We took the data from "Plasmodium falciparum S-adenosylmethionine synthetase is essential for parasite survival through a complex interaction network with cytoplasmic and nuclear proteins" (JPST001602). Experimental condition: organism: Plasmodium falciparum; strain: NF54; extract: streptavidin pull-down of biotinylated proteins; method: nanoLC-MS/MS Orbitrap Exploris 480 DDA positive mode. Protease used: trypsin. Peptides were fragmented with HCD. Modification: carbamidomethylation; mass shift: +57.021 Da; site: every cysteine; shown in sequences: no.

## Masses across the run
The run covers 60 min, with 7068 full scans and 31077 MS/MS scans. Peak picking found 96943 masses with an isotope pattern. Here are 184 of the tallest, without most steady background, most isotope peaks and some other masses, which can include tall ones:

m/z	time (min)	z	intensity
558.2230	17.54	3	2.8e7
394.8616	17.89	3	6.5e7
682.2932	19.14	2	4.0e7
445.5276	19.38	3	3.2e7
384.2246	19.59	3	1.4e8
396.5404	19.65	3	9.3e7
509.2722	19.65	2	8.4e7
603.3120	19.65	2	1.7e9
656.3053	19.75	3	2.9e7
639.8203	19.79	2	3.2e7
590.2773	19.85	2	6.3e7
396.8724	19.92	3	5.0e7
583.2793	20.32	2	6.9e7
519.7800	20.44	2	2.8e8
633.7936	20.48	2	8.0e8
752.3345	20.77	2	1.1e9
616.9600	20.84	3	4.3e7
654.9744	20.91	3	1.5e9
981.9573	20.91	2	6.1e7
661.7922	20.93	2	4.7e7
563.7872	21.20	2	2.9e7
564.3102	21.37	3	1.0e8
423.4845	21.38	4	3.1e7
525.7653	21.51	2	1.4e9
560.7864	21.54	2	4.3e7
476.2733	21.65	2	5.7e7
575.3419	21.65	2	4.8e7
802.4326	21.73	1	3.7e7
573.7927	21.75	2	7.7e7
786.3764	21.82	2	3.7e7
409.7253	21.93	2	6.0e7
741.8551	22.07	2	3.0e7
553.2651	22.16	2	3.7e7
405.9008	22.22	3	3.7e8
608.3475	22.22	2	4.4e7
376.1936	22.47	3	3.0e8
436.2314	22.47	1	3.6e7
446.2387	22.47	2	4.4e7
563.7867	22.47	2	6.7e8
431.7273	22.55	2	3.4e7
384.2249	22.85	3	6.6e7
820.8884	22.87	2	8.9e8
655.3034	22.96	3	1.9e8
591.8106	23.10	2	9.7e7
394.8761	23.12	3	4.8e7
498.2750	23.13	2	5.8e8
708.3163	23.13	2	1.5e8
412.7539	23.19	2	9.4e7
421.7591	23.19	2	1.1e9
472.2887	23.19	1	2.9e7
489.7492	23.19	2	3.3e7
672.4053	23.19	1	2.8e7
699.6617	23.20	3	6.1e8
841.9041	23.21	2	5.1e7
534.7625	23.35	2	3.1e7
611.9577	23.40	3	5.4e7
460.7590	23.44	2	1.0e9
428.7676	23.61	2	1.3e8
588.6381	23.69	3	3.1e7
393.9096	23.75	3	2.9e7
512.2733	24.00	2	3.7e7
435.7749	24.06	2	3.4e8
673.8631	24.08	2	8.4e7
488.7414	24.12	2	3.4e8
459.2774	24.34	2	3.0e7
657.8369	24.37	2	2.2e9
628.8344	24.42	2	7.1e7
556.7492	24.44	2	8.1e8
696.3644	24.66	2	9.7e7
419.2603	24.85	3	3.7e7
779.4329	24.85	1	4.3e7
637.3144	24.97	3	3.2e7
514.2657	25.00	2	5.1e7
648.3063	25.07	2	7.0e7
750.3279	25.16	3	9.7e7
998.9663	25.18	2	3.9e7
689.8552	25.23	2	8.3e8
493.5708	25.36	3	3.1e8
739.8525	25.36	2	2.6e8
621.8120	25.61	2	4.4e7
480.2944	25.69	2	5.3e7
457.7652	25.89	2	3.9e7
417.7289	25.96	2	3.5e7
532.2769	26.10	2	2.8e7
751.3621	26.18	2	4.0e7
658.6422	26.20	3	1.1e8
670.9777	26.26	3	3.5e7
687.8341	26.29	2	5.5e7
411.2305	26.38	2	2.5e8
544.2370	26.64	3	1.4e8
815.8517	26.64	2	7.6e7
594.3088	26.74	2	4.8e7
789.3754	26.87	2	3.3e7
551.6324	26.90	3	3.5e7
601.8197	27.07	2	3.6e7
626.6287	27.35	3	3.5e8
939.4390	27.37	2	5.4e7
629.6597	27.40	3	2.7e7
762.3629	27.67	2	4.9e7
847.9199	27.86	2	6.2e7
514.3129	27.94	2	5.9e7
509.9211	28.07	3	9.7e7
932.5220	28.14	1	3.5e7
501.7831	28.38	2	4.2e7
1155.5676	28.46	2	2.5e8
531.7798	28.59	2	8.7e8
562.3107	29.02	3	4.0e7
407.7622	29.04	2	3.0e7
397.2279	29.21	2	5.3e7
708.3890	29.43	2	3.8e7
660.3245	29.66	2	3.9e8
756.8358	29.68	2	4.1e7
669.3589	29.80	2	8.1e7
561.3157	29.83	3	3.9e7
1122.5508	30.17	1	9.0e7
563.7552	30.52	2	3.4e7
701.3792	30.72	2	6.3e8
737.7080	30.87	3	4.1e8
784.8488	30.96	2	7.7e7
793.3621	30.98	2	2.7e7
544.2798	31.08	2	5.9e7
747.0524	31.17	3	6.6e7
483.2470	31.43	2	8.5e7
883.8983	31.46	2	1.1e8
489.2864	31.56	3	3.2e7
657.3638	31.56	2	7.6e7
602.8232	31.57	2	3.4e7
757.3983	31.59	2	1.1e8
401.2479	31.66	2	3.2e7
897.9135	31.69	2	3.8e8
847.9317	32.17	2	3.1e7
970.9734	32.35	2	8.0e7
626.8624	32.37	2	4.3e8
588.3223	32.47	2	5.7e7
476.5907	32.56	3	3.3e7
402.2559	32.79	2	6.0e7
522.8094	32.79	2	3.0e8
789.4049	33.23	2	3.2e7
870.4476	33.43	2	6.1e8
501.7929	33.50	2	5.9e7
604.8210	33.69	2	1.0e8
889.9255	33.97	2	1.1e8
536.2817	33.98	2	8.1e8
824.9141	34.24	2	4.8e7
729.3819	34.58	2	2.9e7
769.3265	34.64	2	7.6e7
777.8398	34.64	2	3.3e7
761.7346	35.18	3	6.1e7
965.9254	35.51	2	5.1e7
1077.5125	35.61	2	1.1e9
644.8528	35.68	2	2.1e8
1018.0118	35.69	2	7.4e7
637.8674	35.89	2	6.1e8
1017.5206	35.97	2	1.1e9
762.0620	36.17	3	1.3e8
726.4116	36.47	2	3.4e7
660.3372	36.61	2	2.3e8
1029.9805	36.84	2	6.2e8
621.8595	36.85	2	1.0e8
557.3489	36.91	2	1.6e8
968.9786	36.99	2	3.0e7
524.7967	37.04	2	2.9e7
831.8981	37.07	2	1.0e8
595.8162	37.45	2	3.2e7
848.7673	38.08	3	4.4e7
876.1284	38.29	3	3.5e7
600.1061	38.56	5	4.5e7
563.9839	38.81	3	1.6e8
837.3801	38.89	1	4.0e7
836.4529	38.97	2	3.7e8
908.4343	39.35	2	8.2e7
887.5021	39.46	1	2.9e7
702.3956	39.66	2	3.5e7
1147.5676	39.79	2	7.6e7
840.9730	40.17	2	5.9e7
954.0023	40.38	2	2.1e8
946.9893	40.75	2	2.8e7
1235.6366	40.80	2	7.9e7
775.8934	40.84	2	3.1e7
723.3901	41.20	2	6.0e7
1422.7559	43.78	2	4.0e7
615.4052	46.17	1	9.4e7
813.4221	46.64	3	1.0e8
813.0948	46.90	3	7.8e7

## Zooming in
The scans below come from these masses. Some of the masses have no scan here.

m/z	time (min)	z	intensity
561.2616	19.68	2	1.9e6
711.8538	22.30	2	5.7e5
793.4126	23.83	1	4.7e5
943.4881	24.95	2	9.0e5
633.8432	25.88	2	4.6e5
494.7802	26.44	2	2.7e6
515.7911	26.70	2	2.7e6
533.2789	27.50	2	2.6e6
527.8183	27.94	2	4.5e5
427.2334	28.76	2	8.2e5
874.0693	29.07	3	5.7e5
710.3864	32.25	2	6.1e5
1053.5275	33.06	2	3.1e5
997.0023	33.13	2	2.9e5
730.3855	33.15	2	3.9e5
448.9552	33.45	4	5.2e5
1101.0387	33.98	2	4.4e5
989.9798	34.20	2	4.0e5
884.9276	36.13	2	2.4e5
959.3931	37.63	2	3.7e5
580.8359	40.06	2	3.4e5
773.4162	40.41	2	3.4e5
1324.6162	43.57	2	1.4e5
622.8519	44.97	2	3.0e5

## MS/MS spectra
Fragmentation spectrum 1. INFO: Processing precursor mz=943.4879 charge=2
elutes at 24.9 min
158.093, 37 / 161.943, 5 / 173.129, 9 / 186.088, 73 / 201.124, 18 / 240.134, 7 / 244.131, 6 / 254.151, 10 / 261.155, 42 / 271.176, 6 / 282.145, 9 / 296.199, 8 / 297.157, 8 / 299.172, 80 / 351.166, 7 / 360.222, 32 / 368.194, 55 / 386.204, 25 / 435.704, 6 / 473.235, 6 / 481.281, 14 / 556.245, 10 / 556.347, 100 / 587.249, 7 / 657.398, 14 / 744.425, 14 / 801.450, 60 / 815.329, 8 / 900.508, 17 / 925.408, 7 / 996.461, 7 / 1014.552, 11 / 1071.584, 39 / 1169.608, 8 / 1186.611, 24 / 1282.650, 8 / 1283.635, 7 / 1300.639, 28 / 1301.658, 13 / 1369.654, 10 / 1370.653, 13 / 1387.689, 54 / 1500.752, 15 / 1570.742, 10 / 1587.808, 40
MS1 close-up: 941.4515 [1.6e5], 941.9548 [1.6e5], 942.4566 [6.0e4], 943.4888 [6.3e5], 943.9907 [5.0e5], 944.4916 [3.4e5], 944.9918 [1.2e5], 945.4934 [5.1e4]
Top hit: NAISLSNN[+0.9840]GNVGSTPVVNK
Posterior probability: 0.99
Marked peaks: a2 at 158.093 | internal-IS-CO at 173.129 | b2 at 186.088 | internal-IS at 201.124 | y2-NH3 at 244.131 | y2 at 261.155 | a3 at 271.176 | b3-NH3 at 282.145 | internal-PVV at 296.199 | b3 at 299.172 | y3 at 360.222 | b4-H2O at 368.194 | b4 at 386.204 | b5-H2O at 481.281 | y5 at 556.347 | y6 at 657.398 | y7 at 744.425 | y8 at 801.450 | y9 at 900.508 | y10 at 1014.552 | y11 at 1071.584 | y12 at 1186.611 | y13-H2O at 1282.650 | y13-NH3 at 1283.635 | y13 at 1300.639 | y14-H2O at 1369.654 | y14-NH3 at 1370.653 | y14 at 1387.689 | y15 at 1500.752 | y16-NH3 at 1570.742 | y16 at 1587.808

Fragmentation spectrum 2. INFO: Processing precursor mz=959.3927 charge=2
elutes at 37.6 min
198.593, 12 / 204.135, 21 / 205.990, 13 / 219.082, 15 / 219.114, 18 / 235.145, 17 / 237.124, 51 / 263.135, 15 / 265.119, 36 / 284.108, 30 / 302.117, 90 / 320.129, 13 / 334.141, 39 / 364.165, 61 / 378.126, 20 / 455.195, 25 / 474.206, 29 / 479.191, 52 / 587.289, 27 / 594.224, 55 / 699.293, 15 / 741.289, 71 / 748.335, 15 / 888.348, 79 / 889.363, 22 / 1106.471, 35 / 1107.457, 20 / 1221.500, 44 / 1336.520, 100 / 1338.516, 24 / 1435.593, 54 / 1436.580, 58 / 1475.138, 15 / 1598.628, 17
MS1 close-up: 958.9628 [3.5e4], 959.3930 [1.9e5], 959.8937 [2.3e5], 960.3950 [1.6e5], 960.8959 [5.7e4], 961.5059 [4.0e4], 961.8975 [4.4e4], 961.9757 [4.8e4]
Top hit: MSTYVDDFAFFDDCGK
Posterior probability: 0.99
Marked peaks: y2 at 204.135 | b2 at 219.082 | internal-FA at 219.114 | internal-TY-CO at 237.124 | internal-TY at 265.119 | b3-H2O at 302.117 | b3 at 320.129 | internal-DFA at 334.141 | y3 at 364.165 | y4 at 479.191 | y5 at 594.224 | y6 at 741.289 | y7 at 888.348 | y9 at 1106.471 | y10 at 1221.500 | y11 at 1336.520 | y12 at 1435.593 | y13 at 1598.628

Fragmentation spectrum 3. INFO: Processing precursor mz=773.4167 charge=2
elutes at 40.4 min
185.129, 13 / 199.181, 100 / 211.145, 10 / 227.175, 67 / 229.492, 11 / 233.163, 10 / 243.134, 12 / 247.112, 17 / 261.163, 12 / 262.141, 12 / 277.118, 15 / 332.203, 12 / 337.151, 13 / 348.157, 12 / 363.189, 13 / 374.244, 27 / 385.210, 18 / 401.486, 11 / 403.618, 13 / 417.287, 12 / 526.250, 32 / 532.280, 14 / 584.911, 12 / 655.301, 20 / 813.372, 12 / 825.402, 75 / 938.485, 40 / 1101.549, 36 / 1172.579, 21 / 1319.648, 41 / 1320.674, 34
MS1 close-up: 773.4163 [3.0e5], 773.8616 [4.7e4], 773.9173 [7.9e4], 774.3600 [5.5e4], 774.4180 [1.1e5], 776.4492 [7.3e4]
Top hit: LIFAYLGIEYTDK
Posterior probability: 0.99
Marked peaks: a2 at 199.181 | b2 at 227.175 | internal-IE at 243.134 | y2 at 262.141 | y3 at 363.189 | b3 at 374.244 | y4 at 526.250 | y5 at 655.301 | y7 at 825.402 | y8 at 938.485 | y9 at 1101.549 | y10 at 1172.579 | y11 at 1319.648

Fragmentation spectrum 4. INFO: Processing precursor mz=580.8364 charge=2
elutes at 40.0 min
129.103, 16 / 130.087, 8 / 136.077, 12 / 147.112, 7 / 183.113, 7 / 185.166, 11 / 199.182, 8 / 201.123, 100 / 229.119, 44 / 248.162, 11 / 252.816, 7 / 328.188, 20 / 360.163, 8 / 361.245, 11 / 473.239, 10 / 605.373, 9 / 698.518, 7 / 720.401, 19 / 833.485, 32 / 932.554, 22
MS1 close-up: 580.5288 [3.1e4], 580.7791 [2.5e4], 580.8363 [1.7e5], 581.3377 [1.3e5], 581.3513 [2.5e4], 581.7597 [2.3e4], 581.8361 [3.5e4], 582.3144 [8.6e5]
Top hit: DIVLDLMITK
Posterior probability: 0.99
Marked peaks: y1-H2O at 129.103 | y1-NH3 at 130.087 | y1 at 147.112 | a2 at 201.123 | b2 at 229.119 | y2 at 248.162 | b3 at 328.188 | internal-DLM at 360.163 | y3 at 361.245 | y5 at 605.373 | y6 at 720.401 | y7 at 833.485 | y8 at 932.554

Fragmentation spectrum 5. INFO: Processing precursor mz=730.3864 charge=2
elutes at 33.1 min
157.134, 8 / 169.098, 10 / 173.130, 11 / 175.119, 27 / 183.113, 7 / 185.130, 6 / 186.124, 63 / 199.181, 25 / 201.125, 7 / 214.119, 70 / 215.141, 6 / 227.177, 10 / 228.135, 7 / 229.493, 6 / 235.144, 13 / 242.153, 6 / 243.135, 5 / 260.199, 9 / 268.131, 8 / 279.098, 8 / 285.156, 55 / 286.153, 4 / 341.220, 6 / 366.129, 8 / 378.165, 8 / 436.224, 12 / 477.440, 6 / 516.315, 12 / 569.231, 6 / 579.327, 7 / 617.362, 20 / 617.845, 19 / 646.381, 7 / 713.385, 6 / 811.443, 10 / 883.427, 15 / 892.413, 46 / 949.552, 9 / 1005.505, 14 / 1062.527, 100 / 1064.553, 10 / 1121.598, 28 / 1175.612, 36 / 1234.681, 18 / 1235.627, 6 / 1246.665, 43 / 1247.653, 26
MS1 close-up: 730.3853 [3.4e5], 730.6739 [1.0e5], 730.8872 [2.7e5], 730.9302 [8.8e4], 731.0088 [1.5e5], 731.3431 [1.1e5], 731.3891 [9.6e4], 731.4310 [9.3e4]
Top hit: NVAIGICDTLIDR
Posterior probability: 0.99
Marked peaks: internal-AI-CO at 157.134 | y1 at 175.119 | internal-AI at 185.130 | a2 at 186.124 | b2 at 214.119 | internal-TL at 215.141 | b3-NH3 at 268.131 | b3 at 285.156 | internal-VAIG at 341.220 | y4 at 516.315 | y5 at 617.362 | y7 at 892.413 | y8 at 1005.505 | y9 at 1062.527 | y10 at 1175.612
Probably co-isolated: LIIGDKEIFGISR, charge 2, m/z 730.93; its peaks: b2 at 227.177 | y5 at 579.327 | y8 at 949.552 | y10 at 1121.598 | y11 at 1234.681

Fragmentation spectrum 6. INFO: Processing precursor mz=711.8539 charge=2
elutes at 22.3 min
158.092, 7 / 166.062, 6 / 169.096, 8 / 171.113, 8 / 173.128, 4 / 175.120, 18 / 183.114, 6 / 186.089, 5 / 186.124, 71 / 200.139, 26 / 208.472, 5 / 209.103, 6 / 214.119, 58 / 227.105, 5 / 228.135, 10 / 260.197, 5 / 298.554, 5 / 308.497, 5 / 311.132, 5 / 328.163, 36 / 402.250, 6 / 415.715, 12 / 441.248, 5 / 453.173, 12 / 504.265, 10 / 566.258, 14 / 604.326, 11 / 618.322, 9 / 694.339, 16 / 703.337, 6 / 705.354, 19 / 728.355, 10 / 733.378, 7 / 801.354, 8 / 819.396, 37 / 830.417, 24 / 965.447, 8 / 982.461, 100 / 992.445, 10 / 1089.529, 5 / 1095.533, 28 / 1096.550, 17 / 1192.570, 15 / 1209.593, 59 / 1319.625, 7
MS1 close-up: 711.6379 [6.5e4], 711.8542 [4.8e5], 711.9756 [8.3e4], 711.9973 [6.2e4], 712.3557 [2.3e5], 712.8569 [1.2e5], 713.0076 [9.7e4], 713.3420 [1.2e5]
Top hit: NVNIYNSSENIR
Posterior probability: 0.99
Marked peaks: y1-NH3 at 158.092 | y1 at 175.120 | a2 at 186.124 | internal-NI-CO at 200.139 | b2 at 214.119 | internal-NI at 228.135 | b3-NH3 at 311.132 | b3 at 328.163 | y3 at 402.250 | b4 at 441.248 | y5 at 618.322 | parent-NH3++ at 703.337 | y6 at 705.354 | y7 at 819.396 | y8 at 982.461 | y10-NH3 at 1192.570 | y10 at 1209.593

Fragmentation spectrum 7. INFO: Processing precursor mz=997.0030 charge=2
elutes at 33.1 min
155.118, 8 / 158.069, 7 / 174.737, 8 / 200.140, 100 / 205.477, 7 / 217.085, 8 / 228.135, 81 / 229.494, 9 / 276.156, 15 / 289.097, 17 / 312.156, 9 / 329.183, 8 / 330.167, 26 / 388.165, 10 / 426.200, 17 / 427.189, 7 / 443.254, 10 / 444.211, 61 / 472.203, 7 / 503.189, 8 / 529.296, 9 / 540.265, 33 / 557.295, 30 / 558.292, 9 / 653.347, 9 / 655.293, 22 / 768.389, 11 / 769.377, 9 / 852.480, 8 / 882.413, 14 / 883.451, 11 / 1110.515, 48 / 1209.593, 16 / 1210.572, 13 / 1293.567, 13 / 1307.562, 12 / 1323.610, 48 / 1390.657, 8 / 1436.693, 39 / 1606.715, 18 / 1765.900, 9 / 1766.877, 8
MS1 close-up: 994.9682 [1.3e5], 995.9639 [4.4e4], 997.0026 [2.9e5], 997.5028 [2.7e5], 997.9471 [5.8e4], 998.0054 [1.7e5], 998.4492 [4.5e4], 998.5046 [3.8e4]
Top hit: NITDIINVNNNIDTYEK
Posterior probability: 0.99
Marked peaks: a2 at 200.140 | internal-TD at 217.085 | b2 at 228.135 | y2 at 276.156 | b3-NH3 at 312.156 | b3 at 329.183 | internal-ITD at 330.167 | b4-H2O at 426.200 | b4-NH3 at 427.189 | internal-ITDI at 443.254 | b4 at 444.211 | a5 at 529.296 | y4 at 540.265 | b5 at 557.295 | b6-NH3 at 653.347 | y5 at 655.293 | y6 at 768.389 | y7 at 882.413 | y15++ at 883.451 | y9 at 1110.515 | y10 at 1209.593 | y11 at 1323.610 | y12 at 1436.693

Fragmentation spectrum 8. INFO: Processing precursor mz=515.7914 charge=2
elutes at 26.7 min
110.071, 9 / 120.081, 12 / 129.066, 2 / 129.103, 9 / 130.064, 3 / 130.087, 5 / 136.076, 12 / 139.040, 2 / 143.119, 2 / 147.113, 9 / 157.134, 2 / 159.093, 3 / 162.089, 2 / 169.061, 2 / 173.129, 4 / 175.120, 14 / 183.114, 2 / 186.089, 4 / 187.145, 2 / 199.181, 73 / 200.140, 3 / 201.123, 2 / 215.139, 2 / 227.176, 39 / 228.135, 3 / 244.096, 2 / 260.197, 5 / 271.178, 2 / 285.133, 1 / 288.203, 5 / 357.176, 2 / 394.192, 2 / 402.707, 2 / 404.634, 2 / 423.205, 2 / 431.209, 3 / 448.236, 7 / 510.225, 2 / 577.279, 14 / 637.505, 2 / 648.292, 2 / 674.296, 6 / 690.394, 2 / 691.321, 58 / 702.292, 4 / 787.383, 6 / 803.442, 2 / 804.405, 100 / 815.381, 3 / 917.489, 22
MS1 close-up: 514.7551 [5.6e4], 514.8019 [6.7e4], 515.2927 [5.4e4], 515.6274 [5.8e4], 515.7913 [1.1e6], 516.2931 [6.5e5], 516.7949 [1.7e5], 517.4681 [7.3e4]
Top hit: ILINECLR
Posterior probability: 0.99
Marked peaks: y1 at 175.120 | a2 at 199.181 | internal-IN-CO at 200.140 | b2 at 227.176 | internal-IN at 228.135 | y2-NH3 at 271.178 | y2 at 288.203 | internal-INE at 357.176 | y6-NH3++ at 394.192 | y6++ at 402.707 | y3-NH3 at 431.209 | y3 at 448.236 | y4 at 577.279 | y5-NH3 at 674.296 | y5 at 691.321 | y6-NH3 at 787.383 | y6 at 804.405 | y7 at 917.489

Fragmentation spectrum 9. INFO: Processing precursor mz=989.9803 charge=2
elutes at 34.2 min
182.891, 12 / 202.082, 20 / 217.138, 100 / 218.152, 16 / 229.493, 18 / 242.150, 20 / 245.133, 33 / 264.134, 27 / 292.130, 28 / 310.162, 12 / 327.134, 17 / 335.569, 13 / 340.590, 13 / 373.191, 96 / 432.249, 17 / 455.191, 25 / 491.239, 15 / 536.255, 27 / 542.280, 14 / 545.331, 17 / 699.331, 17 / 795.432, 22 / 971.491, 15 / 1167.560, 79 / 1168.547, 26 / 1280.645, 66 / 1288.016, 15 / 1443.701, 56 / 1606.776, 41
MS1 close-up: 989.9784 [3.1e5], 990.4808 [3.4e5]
Top hit: MIQYYINEESYLDVAK
Posterior probability: 0.99
Marked peaks: a2 at 217.138 | y2 at 218.152 | internal-IQ at 242.150 | b2 at 245.133 | internal-QY-CO at 264.134 | internal-QY at 292.130 | internal-YY at 327.134 | b3 at 373.191 | y4 at 432.249 | b4 at 536.255 | y5 at 545.331 | b5 at 699.331 | y7 at 795.432 | y10 at 1167.560 | y11 at 1280.645 | y12 at 1443.701 | y13 at 1606.776

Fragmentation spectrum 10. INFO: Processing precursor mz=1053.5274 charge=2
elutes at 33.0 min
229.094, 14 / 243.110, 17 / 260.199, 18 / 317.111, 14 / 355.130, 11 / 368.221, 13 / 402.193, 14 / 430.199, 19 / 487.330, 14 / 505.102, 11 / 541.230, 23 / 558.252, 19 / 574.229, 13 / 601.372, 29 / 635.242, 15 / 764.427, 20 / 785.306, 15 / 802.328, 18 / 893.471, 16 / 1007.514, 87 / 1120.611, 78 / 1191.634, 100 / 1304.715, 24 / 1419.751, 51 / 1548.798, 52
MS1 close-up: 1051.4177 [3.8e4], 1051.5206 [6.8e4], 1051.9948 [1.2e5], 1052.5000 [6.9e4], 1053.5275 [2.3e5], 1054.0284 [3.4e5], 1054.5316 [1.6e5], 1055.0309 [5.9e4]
Top hit: LSDNQEDLALNEYNNIIK
Posterior probability: 0.99
Marked peaks: internal-NN at 229.094 | internal-NQ at 243.110 | y2 at 260.199 | internal-SDN at 317.111 | b4 at 430.199 | y4 at 487.330 | b5-NH3 at 541.230 | b5 at 558.252 | y5 at 601.372 | y6 at 764.427 | b7-NH3 at 785.306 | b7 at 802.328 | y7 at 893.471 | y8 at 1007.514 | y9 at 1120.611 | y10 at 1191.634 | y11 at 1304.715 | y12 at 1419.751 | y13 at 1548.798

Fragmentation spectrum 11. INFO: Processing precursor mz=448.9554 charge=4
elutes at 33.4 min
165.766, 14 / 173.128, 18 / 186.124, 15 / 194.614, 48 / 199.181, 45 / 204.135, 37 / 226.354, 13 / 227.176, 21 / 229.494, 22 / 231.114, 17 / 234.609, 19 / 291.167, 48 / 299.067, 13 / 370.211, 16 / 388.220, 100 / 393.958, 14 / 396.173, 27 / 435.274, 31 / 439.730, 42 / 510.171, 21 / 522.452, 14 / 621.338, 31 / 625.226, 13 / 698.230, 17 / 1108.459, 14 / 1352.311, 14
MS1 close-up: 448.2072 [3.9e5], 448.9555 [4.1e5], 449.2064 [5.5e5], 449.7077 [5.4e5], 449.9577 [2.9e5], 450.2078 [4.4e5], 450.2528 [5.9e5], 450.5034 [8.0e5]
Top hit: DCVM[+15.9949]MFTYVELPSGK
Posterior probability: 0.30
Alternative assignments: DCVMM[+15.9949]FTYVELPSGK (0.30); none of these (0.40)
The peaks do not settle the modification site.
Marked peaks (best match): y2-H2O at 186.124 | y4++ at 194.614 | y2 at 204.135 | y3 at 291.167 | y4-H2O at 370.211 | y4 at 388.220

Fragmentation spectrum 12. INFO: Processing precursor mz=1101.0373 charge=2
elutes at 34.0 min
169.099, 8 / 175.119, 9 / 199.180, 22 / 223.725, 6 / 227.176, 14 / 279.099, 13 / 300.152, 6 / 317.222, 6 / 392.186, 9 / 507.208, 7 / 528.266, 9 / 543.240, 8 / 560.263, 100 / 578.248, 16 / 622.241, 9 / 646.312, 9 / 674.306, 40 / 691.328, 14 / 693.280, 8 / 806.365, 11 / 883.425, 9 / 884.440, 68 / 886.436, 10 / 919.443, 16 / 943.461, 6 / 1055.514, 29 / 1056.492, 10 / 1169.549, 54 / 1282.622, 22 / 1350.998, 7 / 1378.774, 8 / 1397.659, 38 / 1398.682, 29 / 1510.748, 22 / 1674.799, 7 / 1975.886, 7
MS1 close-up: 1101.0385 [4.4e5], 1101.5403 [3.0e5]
Top hit: ILADDYLDINGNPINPQCR
Posterior probability: 0.99
Marked peaks: y1 at 175.119 | a2 at 199.180 | b2 at 227.176 | internal-DY at 279.099 | internal-DDYL at 507.208 | b5 at 528.266 | y4-NH3 at 543.240 | y4 at 560.263 | y5 at 674.306 | b6 at 691.328 | y7 at 884.440 | b8 at 919.443 | y9 at 1055.514 | y10 at 1169.549 | y11 at 1282.622 | y12 at 1397.659 | y13 at 1510.748

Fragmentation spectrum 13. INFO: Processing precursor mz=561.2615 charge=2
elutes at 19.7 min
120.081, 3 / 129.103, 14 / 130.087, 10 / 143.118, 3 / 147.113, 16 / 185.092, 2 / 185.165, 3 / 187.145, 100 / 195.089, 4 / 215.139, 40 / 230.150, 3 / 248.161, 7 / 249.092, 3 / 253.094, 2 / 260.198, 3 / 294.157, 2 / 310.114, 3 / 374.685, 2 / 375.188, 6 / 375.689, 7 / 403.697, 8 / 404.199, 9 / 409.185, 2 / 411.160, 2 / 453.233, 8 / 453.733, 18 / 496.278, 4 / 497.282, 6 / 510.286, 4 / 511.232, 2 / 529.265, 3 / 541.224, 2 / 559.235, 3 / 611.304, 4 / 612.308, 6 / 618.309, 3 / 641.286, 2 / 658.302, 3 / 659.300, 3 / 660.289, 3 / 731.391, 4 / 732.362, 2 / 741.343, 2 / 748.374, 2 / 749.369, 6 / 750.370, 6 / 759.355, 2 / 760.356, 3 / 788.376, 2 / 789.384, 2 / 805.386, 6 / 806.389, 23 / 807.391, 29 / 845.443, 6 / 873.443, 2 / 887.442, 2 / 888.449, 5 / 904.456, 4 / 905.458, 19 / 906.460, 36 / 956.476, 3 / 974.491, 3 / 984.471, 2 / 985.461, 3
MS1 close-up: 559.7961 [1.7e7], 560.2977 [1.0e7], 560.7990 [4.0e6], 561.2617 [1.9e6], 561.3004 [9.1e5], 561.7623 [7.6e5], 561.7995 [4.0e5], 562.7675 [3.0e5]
Top hit: M[+15.9949]ENLNDELK
Posterior probability: 0.90
Marked peaks: y1-H2O at 129.103 | y1-NH3 at 130.087 | y1 at 147.113 | a2 at 249.092 | y2 at 260.198 | parent-CH4SO++ at 529.265 | y5 at 618.309 | y6 at 731.391 | y7 at 845.443 | y8-H2O at 956.476 | y8 at 974.491

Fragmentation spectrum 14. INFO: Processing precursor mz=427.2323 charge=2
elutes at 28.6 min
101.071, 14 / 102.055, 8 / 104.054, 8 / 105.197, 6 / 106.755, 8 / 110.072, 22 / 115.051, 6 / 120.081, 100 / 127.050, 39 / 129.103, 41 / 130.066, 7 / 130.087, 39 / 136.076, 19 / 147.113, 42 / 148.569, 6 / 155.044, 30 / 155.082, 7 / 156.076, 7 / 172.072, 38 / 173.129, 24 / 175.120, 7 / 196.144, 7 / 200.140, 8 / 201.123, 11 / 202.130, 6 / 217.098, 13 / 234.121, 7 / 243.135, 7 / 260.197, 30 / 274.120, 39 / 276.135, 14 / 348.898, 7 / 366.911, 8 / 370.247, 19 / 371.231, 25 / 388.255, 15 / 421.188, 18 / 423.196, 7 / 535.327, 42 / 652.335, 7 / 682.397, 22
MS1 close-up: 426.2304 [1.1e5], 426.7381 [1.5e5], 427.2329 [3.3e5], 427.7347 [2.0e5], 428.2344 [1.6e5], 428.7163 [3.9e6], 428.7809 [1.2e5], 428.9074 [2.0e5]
Top hit: GNFFQIK
Posterior probability: 0.99
Marked peaks: Imm-Q at 101.071 | Imm-F at 120.081 | y1-H2O at 129.103 | y1-NH3 at 130.087 | y1 at 147.113 | b2-NH3 at 155.044 | b2 at 172.072 | y2 at 260.197 | internal-FQ at 276.135 | y3-H2O at 370.247 | y3-NH3 at 371.231 | y3 at 388.255 | y4 at 535.327 | y5 at 682.397

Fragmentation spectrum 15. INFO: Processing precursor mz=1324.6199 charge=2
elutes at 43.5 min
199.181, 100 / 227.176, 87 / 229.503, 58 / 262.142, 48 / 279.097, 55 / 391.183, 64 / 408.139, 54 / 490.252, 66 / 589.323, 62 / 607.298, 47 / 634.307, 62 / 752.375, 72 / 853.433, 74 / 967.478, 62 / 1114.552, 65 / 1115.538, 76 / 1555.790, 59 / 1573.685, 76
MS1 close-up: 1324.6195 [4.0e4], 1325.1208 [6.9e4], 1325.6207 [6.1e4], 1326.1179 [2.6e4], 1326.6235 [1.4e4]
Top hit: LLYDEYDYTMNIFNTYVVEDK
Posterior probability: 0.99
Marked peaks: a2 at 199.181 | b2 at 227.176 | y2 at 262.142 | internal-YD at 279.097 | y3 at 391.183 | internal-YDE at 408.139 | y4 at 490.252 | y5 at 589.323 | b5 at 634.307 | y6 at 752.375 | y7 at 853.433 | y8 at 967.478 | y9 at 1114.552

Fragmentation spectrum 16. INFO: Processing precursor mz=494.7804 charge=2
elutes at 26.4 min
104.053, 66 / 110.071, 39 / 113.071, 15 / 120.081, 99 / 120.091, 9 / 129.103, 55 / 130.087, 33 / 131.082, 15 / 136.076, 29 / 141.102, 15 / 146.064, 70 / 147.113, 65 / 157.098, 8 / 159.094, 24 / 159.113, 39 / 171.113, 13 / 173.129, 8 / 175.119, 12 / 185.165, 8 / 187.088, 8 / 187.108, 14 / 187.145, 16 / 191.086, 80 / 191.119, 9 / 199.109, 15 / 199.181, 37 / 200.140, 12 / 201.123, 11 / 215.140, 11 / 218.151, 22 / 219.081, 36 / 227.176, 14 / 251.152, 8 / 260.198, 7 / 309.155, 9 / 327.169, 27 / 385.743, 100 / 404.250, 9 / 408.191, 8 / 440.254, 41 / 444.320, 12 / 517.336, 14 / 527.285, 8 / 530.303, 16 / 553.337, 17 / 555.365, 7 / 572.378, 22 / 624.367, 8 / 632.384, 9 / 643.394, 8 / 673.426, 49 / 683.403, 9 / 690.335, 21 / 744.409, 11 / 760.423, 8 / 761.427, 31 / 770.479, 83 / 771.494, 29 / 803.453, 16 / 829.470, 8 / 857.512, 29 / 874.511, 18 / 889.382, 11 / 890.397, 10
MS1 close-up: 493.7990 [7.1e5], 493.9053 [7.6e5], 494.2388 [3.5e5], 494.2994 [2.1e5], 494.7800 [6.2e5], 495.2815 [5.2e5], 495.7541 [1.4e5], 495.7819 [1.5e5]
Top hit: MSPTQLIAK
Posterior probability: 0.99
Marked peaks: Imm-M at 104.053 | y1-H2O at 129.103 | y1-NH3 at 130.087 | y1 at 147.113 | a2 at 191.086 | y2-H2O at 200.140 | y2-NH3 at 201.123 | y2 at 218.151 | b2 at 219.081 | internal-PTQ-H2O at 309.155 | internal-PTQ at 327.169 | y7++ at 385.743 | internal-PTQL at 440.254 | y4 at 444.320 | internal-PTQLI at 553.337 | y5 at 572.378 | y6 at 673.426 | y7 at 770.479 | y8 at 857.512

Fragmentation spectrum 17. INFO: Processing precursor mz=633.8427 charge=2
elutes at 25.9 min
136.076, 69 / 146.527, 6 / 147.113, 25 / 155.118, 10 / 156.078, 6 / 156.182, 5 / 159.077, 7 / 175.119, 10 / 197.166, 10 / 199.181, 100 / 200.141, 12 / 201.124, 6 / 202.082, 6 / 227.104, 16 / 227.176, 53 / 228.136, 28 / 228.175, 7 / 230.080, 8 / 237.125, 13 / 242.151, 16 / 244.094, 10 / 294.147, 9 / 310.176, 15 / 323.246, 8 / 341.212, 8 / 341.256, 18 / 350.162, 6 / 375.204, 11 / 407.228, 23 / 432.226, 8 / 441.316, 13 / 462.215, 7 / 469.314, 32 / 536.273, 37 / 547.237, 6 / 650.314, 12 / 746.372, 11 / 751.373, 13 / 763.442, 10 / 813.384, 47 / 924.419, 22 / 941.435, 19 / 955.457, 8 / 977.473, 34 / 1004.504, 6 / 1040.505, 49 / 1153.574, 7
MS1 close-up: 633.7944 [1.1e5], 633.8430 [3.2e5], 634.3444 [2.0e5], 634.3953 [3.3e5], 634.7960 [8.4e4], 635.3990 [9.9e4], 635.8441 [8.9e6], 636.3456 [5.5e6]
Top hit: LIVQYNPEYK
Posterior probability: 0.99
Marked peaks: Imm-Y at 136.076 | y1 at 147.113 | a2 at 199.181 | internal-VQ-CO at 200.141 | internal-PE at 227.104 | b2 at 227.176 | internal-VQ at 228.136 | y2 at 310.176 | y7-H2O++ at 462.215 | y4 at 536.273 | y5 at 650.314 | y6 at 813.384 | y7-NH3 at 924.419 | y7 at 941.435 | y8 at 1040.505

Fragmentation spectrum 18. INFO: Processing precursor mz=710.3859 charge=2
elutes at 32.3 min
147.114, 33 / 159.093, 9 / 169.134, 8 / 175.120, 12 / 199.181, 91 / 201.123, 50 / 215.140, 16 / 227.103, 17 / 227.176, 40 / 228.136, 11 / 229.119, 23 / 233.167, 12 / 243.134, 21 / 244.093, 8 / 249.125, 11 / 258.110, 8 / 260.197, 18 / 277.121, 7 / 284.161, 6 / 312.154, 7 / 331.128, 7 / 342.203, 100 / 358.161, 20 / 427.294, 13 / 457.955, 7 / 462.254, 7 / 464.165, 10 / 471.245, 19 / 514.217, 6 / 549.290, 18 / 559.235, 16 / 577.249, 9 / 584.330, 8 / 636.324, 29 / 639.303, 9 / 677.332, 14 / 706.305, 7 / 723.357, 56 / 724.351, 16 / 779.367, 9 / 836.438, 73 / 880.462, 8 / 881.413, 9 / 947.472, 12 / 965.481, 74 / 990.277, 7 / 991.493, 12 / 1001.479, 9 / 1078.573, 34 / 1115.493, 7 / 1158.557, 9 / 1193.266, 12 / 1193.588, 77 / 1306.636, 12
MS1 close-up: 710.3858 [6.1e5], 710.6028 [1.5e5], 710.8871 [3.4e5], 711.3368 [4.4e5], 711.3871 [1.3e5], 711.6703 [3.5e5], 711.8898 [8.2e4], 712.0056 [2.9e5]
Top hit: LLDIELSSSSDIK
Posterior probability: 0.99
Marked peaks: y1 at 147.114 | a2 at 199.181 | internal-LS at 201.123 | internal-IE-CO at 215.140 | b2 at 227.176 | internal-LD at 229.119 | internal-IE at 243.134 | y2 at 260.197 | b3 at 342.203 | internal-DIE at 358.161 | y4 at 462.254 | internal-LDIE at 471.245 | y5 at 549.290 | b5 at 584.330 | y6 at 636.324 | y7 at 723.357 | y8 at 836.438 | y9-H2O at 947.472 | y9 at 965.481 | y10 at 1078.573 | y11 at 1193.588

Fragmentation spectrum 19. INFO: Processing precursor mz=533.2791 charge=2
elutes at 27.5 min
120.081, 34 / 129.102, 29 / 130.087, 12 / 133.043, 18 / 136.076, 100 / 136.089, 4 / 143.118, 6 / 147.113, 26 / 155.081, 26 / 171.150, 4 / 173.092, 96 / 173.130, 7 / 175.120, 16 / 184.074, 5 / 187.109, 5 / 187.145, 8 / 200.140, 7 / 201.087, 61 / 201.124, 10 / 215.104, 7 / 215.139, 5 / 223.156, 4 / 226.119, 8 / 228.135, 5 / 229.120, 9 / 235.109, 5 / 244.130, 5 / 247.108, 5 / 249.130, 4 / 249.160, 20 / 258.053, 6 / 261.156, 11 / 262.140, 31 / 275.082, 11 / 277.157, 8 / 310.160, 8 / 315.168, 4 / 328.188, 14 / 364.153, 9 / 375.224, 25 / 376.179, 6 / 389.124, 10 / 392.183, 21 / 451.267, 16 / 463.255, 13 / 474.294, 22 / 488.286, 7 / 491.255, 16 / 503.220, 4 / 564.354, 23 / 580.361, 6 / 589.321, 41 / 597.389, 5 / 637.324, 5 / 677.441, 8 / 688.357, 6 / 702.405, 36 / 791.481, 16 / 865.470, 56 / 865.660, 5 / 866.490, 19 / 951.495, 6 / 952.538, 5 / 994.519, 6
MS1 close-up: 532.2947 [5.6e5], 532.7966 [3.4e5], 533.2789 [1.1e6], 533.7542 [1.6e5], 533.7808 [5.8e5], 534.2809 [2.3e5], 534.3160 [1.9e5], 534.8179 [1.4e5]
Top hit: AEYLDVIDK
Posterior probability: 0.99
Marked peaks: y1-H2O at 129.102 | y1-NH3 at 130.087 | Imm-Y at 136.076 | y1 at 147.113 | a2 at 173.092 | internal-DV-CO at 187.109 | b2 at 201.087 | internal-LD-CO at 201.124 | internal-DV at 215.104 | internal-LD at 229.120 | y2-H2O at 244.130 | internal-YL-CO at 249.160 | y2 at 262.140 | internal-YL at 277.157 | internal-LDV at 328.188 | b3 at 364.153 | y3 at 375.224 | internal-YLD at 392.183 | y4 at 474.294 | internal-YLDV at 491.255 | y5 at 589.321 | y6 at 702.405 | y7 at 865.470 | y8 at 994.519

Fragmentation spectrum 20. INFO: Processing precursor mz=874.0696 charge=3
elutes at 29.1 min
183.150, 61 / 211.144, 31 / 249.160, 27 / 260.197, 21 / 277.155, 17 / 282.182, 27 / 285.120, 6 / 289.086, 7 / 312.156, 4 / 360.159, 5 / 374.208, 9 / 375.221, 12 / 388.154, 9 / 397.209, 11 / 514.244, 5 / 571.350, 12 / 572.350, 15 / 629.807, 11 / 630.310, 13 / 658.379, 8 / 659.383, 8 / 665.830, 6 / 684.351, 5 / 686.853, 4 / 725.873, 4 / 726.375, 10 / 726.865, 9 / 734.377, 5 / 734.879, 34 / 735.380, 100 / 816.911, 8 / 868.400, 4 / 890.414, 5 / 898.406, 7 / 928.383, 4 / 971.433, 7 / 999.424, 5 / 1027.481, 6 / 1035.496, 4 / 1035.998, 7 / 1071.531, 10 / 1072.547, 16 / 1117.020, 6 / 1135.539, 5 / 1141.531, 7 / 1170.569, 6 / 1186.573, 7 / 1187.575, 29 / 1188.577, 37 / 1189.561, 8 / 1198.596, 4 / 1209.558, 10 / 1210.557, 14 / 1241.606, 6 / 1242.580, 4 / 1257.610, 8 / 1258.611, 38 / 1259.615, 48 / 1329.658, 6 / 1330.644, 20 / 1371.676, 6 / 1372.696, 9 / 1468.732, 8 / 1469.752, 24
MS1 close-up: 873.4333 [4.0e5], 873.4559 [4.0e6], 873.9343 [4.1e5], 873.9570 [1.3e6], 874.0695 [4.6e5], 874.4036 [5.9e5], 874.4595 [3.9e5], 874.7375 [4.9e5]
Top hit: [+42.0106]-MDVYKEENSDLLNHQEEEISR
Posterior probability: 0.90
Marked peaks: b2 at 289.086 | a3 at 360.159 | b3 at 388.154 | y8++ at 514.244 | y11++ at 684.351 | parent-NH3+++ at 868.400 | y7 at 890.414 | y15-NH3++ at 898.406 | y16++ at 971.433 | y8 at 1027.481 | y17++ at 1035.496 | y17++ M+1 at 1035.998 | y18++ at 1117.020 | y9 at 1141.531

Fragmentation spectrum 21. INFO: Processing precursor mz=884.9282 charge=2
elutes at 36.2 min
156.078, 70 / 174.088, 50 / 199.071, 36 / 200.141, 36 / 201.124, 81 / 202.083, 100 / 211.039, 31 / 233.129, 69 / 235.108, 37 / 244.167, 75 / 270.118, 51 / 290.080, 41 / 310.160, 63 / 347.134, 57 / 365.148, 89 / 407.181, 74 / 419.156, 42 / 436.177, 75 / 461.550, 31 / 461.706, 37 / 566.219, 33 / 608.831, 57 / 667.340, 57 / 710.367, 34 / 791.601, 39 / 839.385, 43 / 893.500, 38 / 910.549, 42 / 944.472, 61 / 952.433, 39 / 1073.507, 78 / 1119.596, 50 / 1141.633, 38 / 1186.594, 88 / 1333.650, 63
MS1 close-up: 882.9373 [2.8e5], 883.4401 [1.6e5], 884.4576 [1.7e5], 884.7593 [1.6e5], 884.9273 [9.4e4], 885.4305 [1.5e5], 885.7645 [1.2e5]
Top hit: NSYAFIEFSTYEVAK
Posterior probability: 0.99
Marked peaks: a2 at 174.088 | y2-NH3 at 201.124 | b2 at 202.083 | internal-YA at 235.108 | b3-H2O at 347.134 | b3 at 365.148 | b4-NH3 at 419.156 | b4 at 436.177 | b5-NH3 at 566.219 | y11++ at 667.340 | y6 at 710.367 | y8 at 944.472 | y9 at 1073.507 | y10 at 1186.594 | y11 at 1333.650

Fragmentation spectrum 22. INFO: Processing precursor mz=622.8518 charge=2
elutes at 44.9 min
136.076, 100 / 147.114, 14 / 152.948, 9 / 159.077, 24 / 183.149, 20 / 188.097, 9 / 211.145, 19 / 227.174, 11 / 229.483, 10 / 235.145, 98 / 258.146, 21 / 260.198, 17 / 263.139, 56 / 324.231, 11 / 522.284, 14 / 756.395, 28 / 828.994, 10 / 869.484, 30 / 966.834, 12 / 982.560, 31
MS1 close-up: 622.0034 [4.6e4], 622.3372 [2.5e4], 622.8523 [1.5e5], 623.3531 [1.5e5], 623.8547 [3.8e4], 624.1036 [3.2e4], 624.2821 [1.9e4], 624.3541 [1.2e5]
Top hit: YVILSFFDLK
Posterior probability: 0.99
Marked peaks: Imm-Y at 136.076 | y1 at 147.114 | internal-IL at 227.174 | a2 at 235.145 | y2 at 260.198 | b2 at 263.139 | y4 at 522.284 | y6 at 756.395 | y7 at 869.484 | y8 at 982.560

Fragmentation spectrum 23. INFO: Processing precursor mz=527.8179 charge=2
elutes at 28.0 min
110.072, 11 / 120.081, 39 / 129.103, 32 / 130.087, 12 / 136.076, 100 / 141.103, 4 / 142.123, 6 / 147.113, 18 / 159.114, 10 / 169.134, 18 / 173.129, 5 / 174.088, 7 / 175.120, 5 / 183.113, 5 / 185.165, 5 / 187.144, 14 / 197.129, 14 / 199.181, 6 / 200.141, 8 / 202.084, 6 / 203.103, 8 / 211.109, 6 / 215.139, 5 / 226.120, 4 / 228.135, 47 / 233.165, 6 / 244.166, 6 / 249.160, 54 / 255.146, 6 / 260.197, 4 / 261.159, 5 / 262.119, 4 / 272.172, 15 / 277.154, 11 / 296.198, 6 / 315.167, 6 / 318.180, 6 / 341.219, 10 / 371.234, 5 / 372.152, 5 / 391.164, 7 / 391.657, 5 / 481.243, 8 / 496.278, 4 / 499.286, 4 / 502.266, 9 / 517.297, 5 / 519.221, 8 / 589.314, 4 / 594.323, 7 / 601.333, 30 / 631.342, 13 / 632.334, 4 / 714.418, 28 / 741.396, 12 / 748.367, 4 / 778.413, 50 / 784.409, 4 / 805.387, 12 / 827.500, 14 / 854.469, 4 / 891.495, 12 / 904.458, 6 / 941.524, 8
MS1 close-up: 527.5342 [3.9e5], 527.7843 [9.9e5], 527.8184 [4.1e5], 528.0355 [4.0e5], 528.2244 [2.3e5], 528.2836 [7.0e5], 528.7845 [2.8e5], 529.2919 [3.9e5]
Top hit: INIIVTEPR
Posterior probability: 0.99
Marked peaks: y1 at 175.120 | a2 at 200.141 | b2-NH3 at 211.109 | b2 at 228.135 | y2-NH3 at 255.146 | y2 at 272.172 | b3 at 341.219 | y4 at 502.266 | y5 at 601.333 | y6 at 714.418 | y7 at 827.500

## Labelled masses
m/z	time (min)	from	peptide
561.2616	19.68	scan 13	M[+15.9949]ENLNDELK
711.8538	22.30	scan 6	NVNIYNSSENIR
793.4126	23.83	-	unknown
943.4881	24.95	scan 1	NAISLSNN[+0.9840]GNVGSTPVVNK
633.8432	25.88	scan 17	LIVQYNPEYK
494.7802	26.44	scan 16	MSPTQLIAK
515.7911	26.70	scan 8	ILINECLR
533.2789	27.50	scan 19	AEYLDVIDK
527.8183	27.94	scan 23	INIIVTEPR
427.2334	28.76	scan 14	GNFFQIK
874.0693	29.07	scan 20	[+42.0106]-MDVYKEENSDLLNHQEEEISR
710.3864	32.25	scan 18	LLDIELSSSSDIK
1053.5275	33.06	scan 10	LSDNQEDLALNEYNNIIK
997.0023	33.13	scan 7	NITDIINVNNNIDTYEK
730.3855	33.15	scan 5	NVAIGICDTLIDR
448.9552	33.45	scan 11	DCVM[+15.9949]MFTYVELPSGK (only a guess)
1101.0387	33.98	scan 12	ILADDYLDINGNPINPQCR
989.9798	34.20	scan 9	MIQYYINEESYLDVAK
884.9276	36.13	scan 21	NSYAFIEFSTYEVAK
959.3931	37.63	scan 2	MSTYVDDFAFFDDCGK
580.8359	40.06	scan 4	DIVLDLMITK
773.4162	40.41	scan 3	LIFAYLGIEYTDK
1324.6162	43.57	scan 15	LLYDEYDYTMNIFNTYVVEDK
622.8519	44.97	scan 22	YVILSFFDLK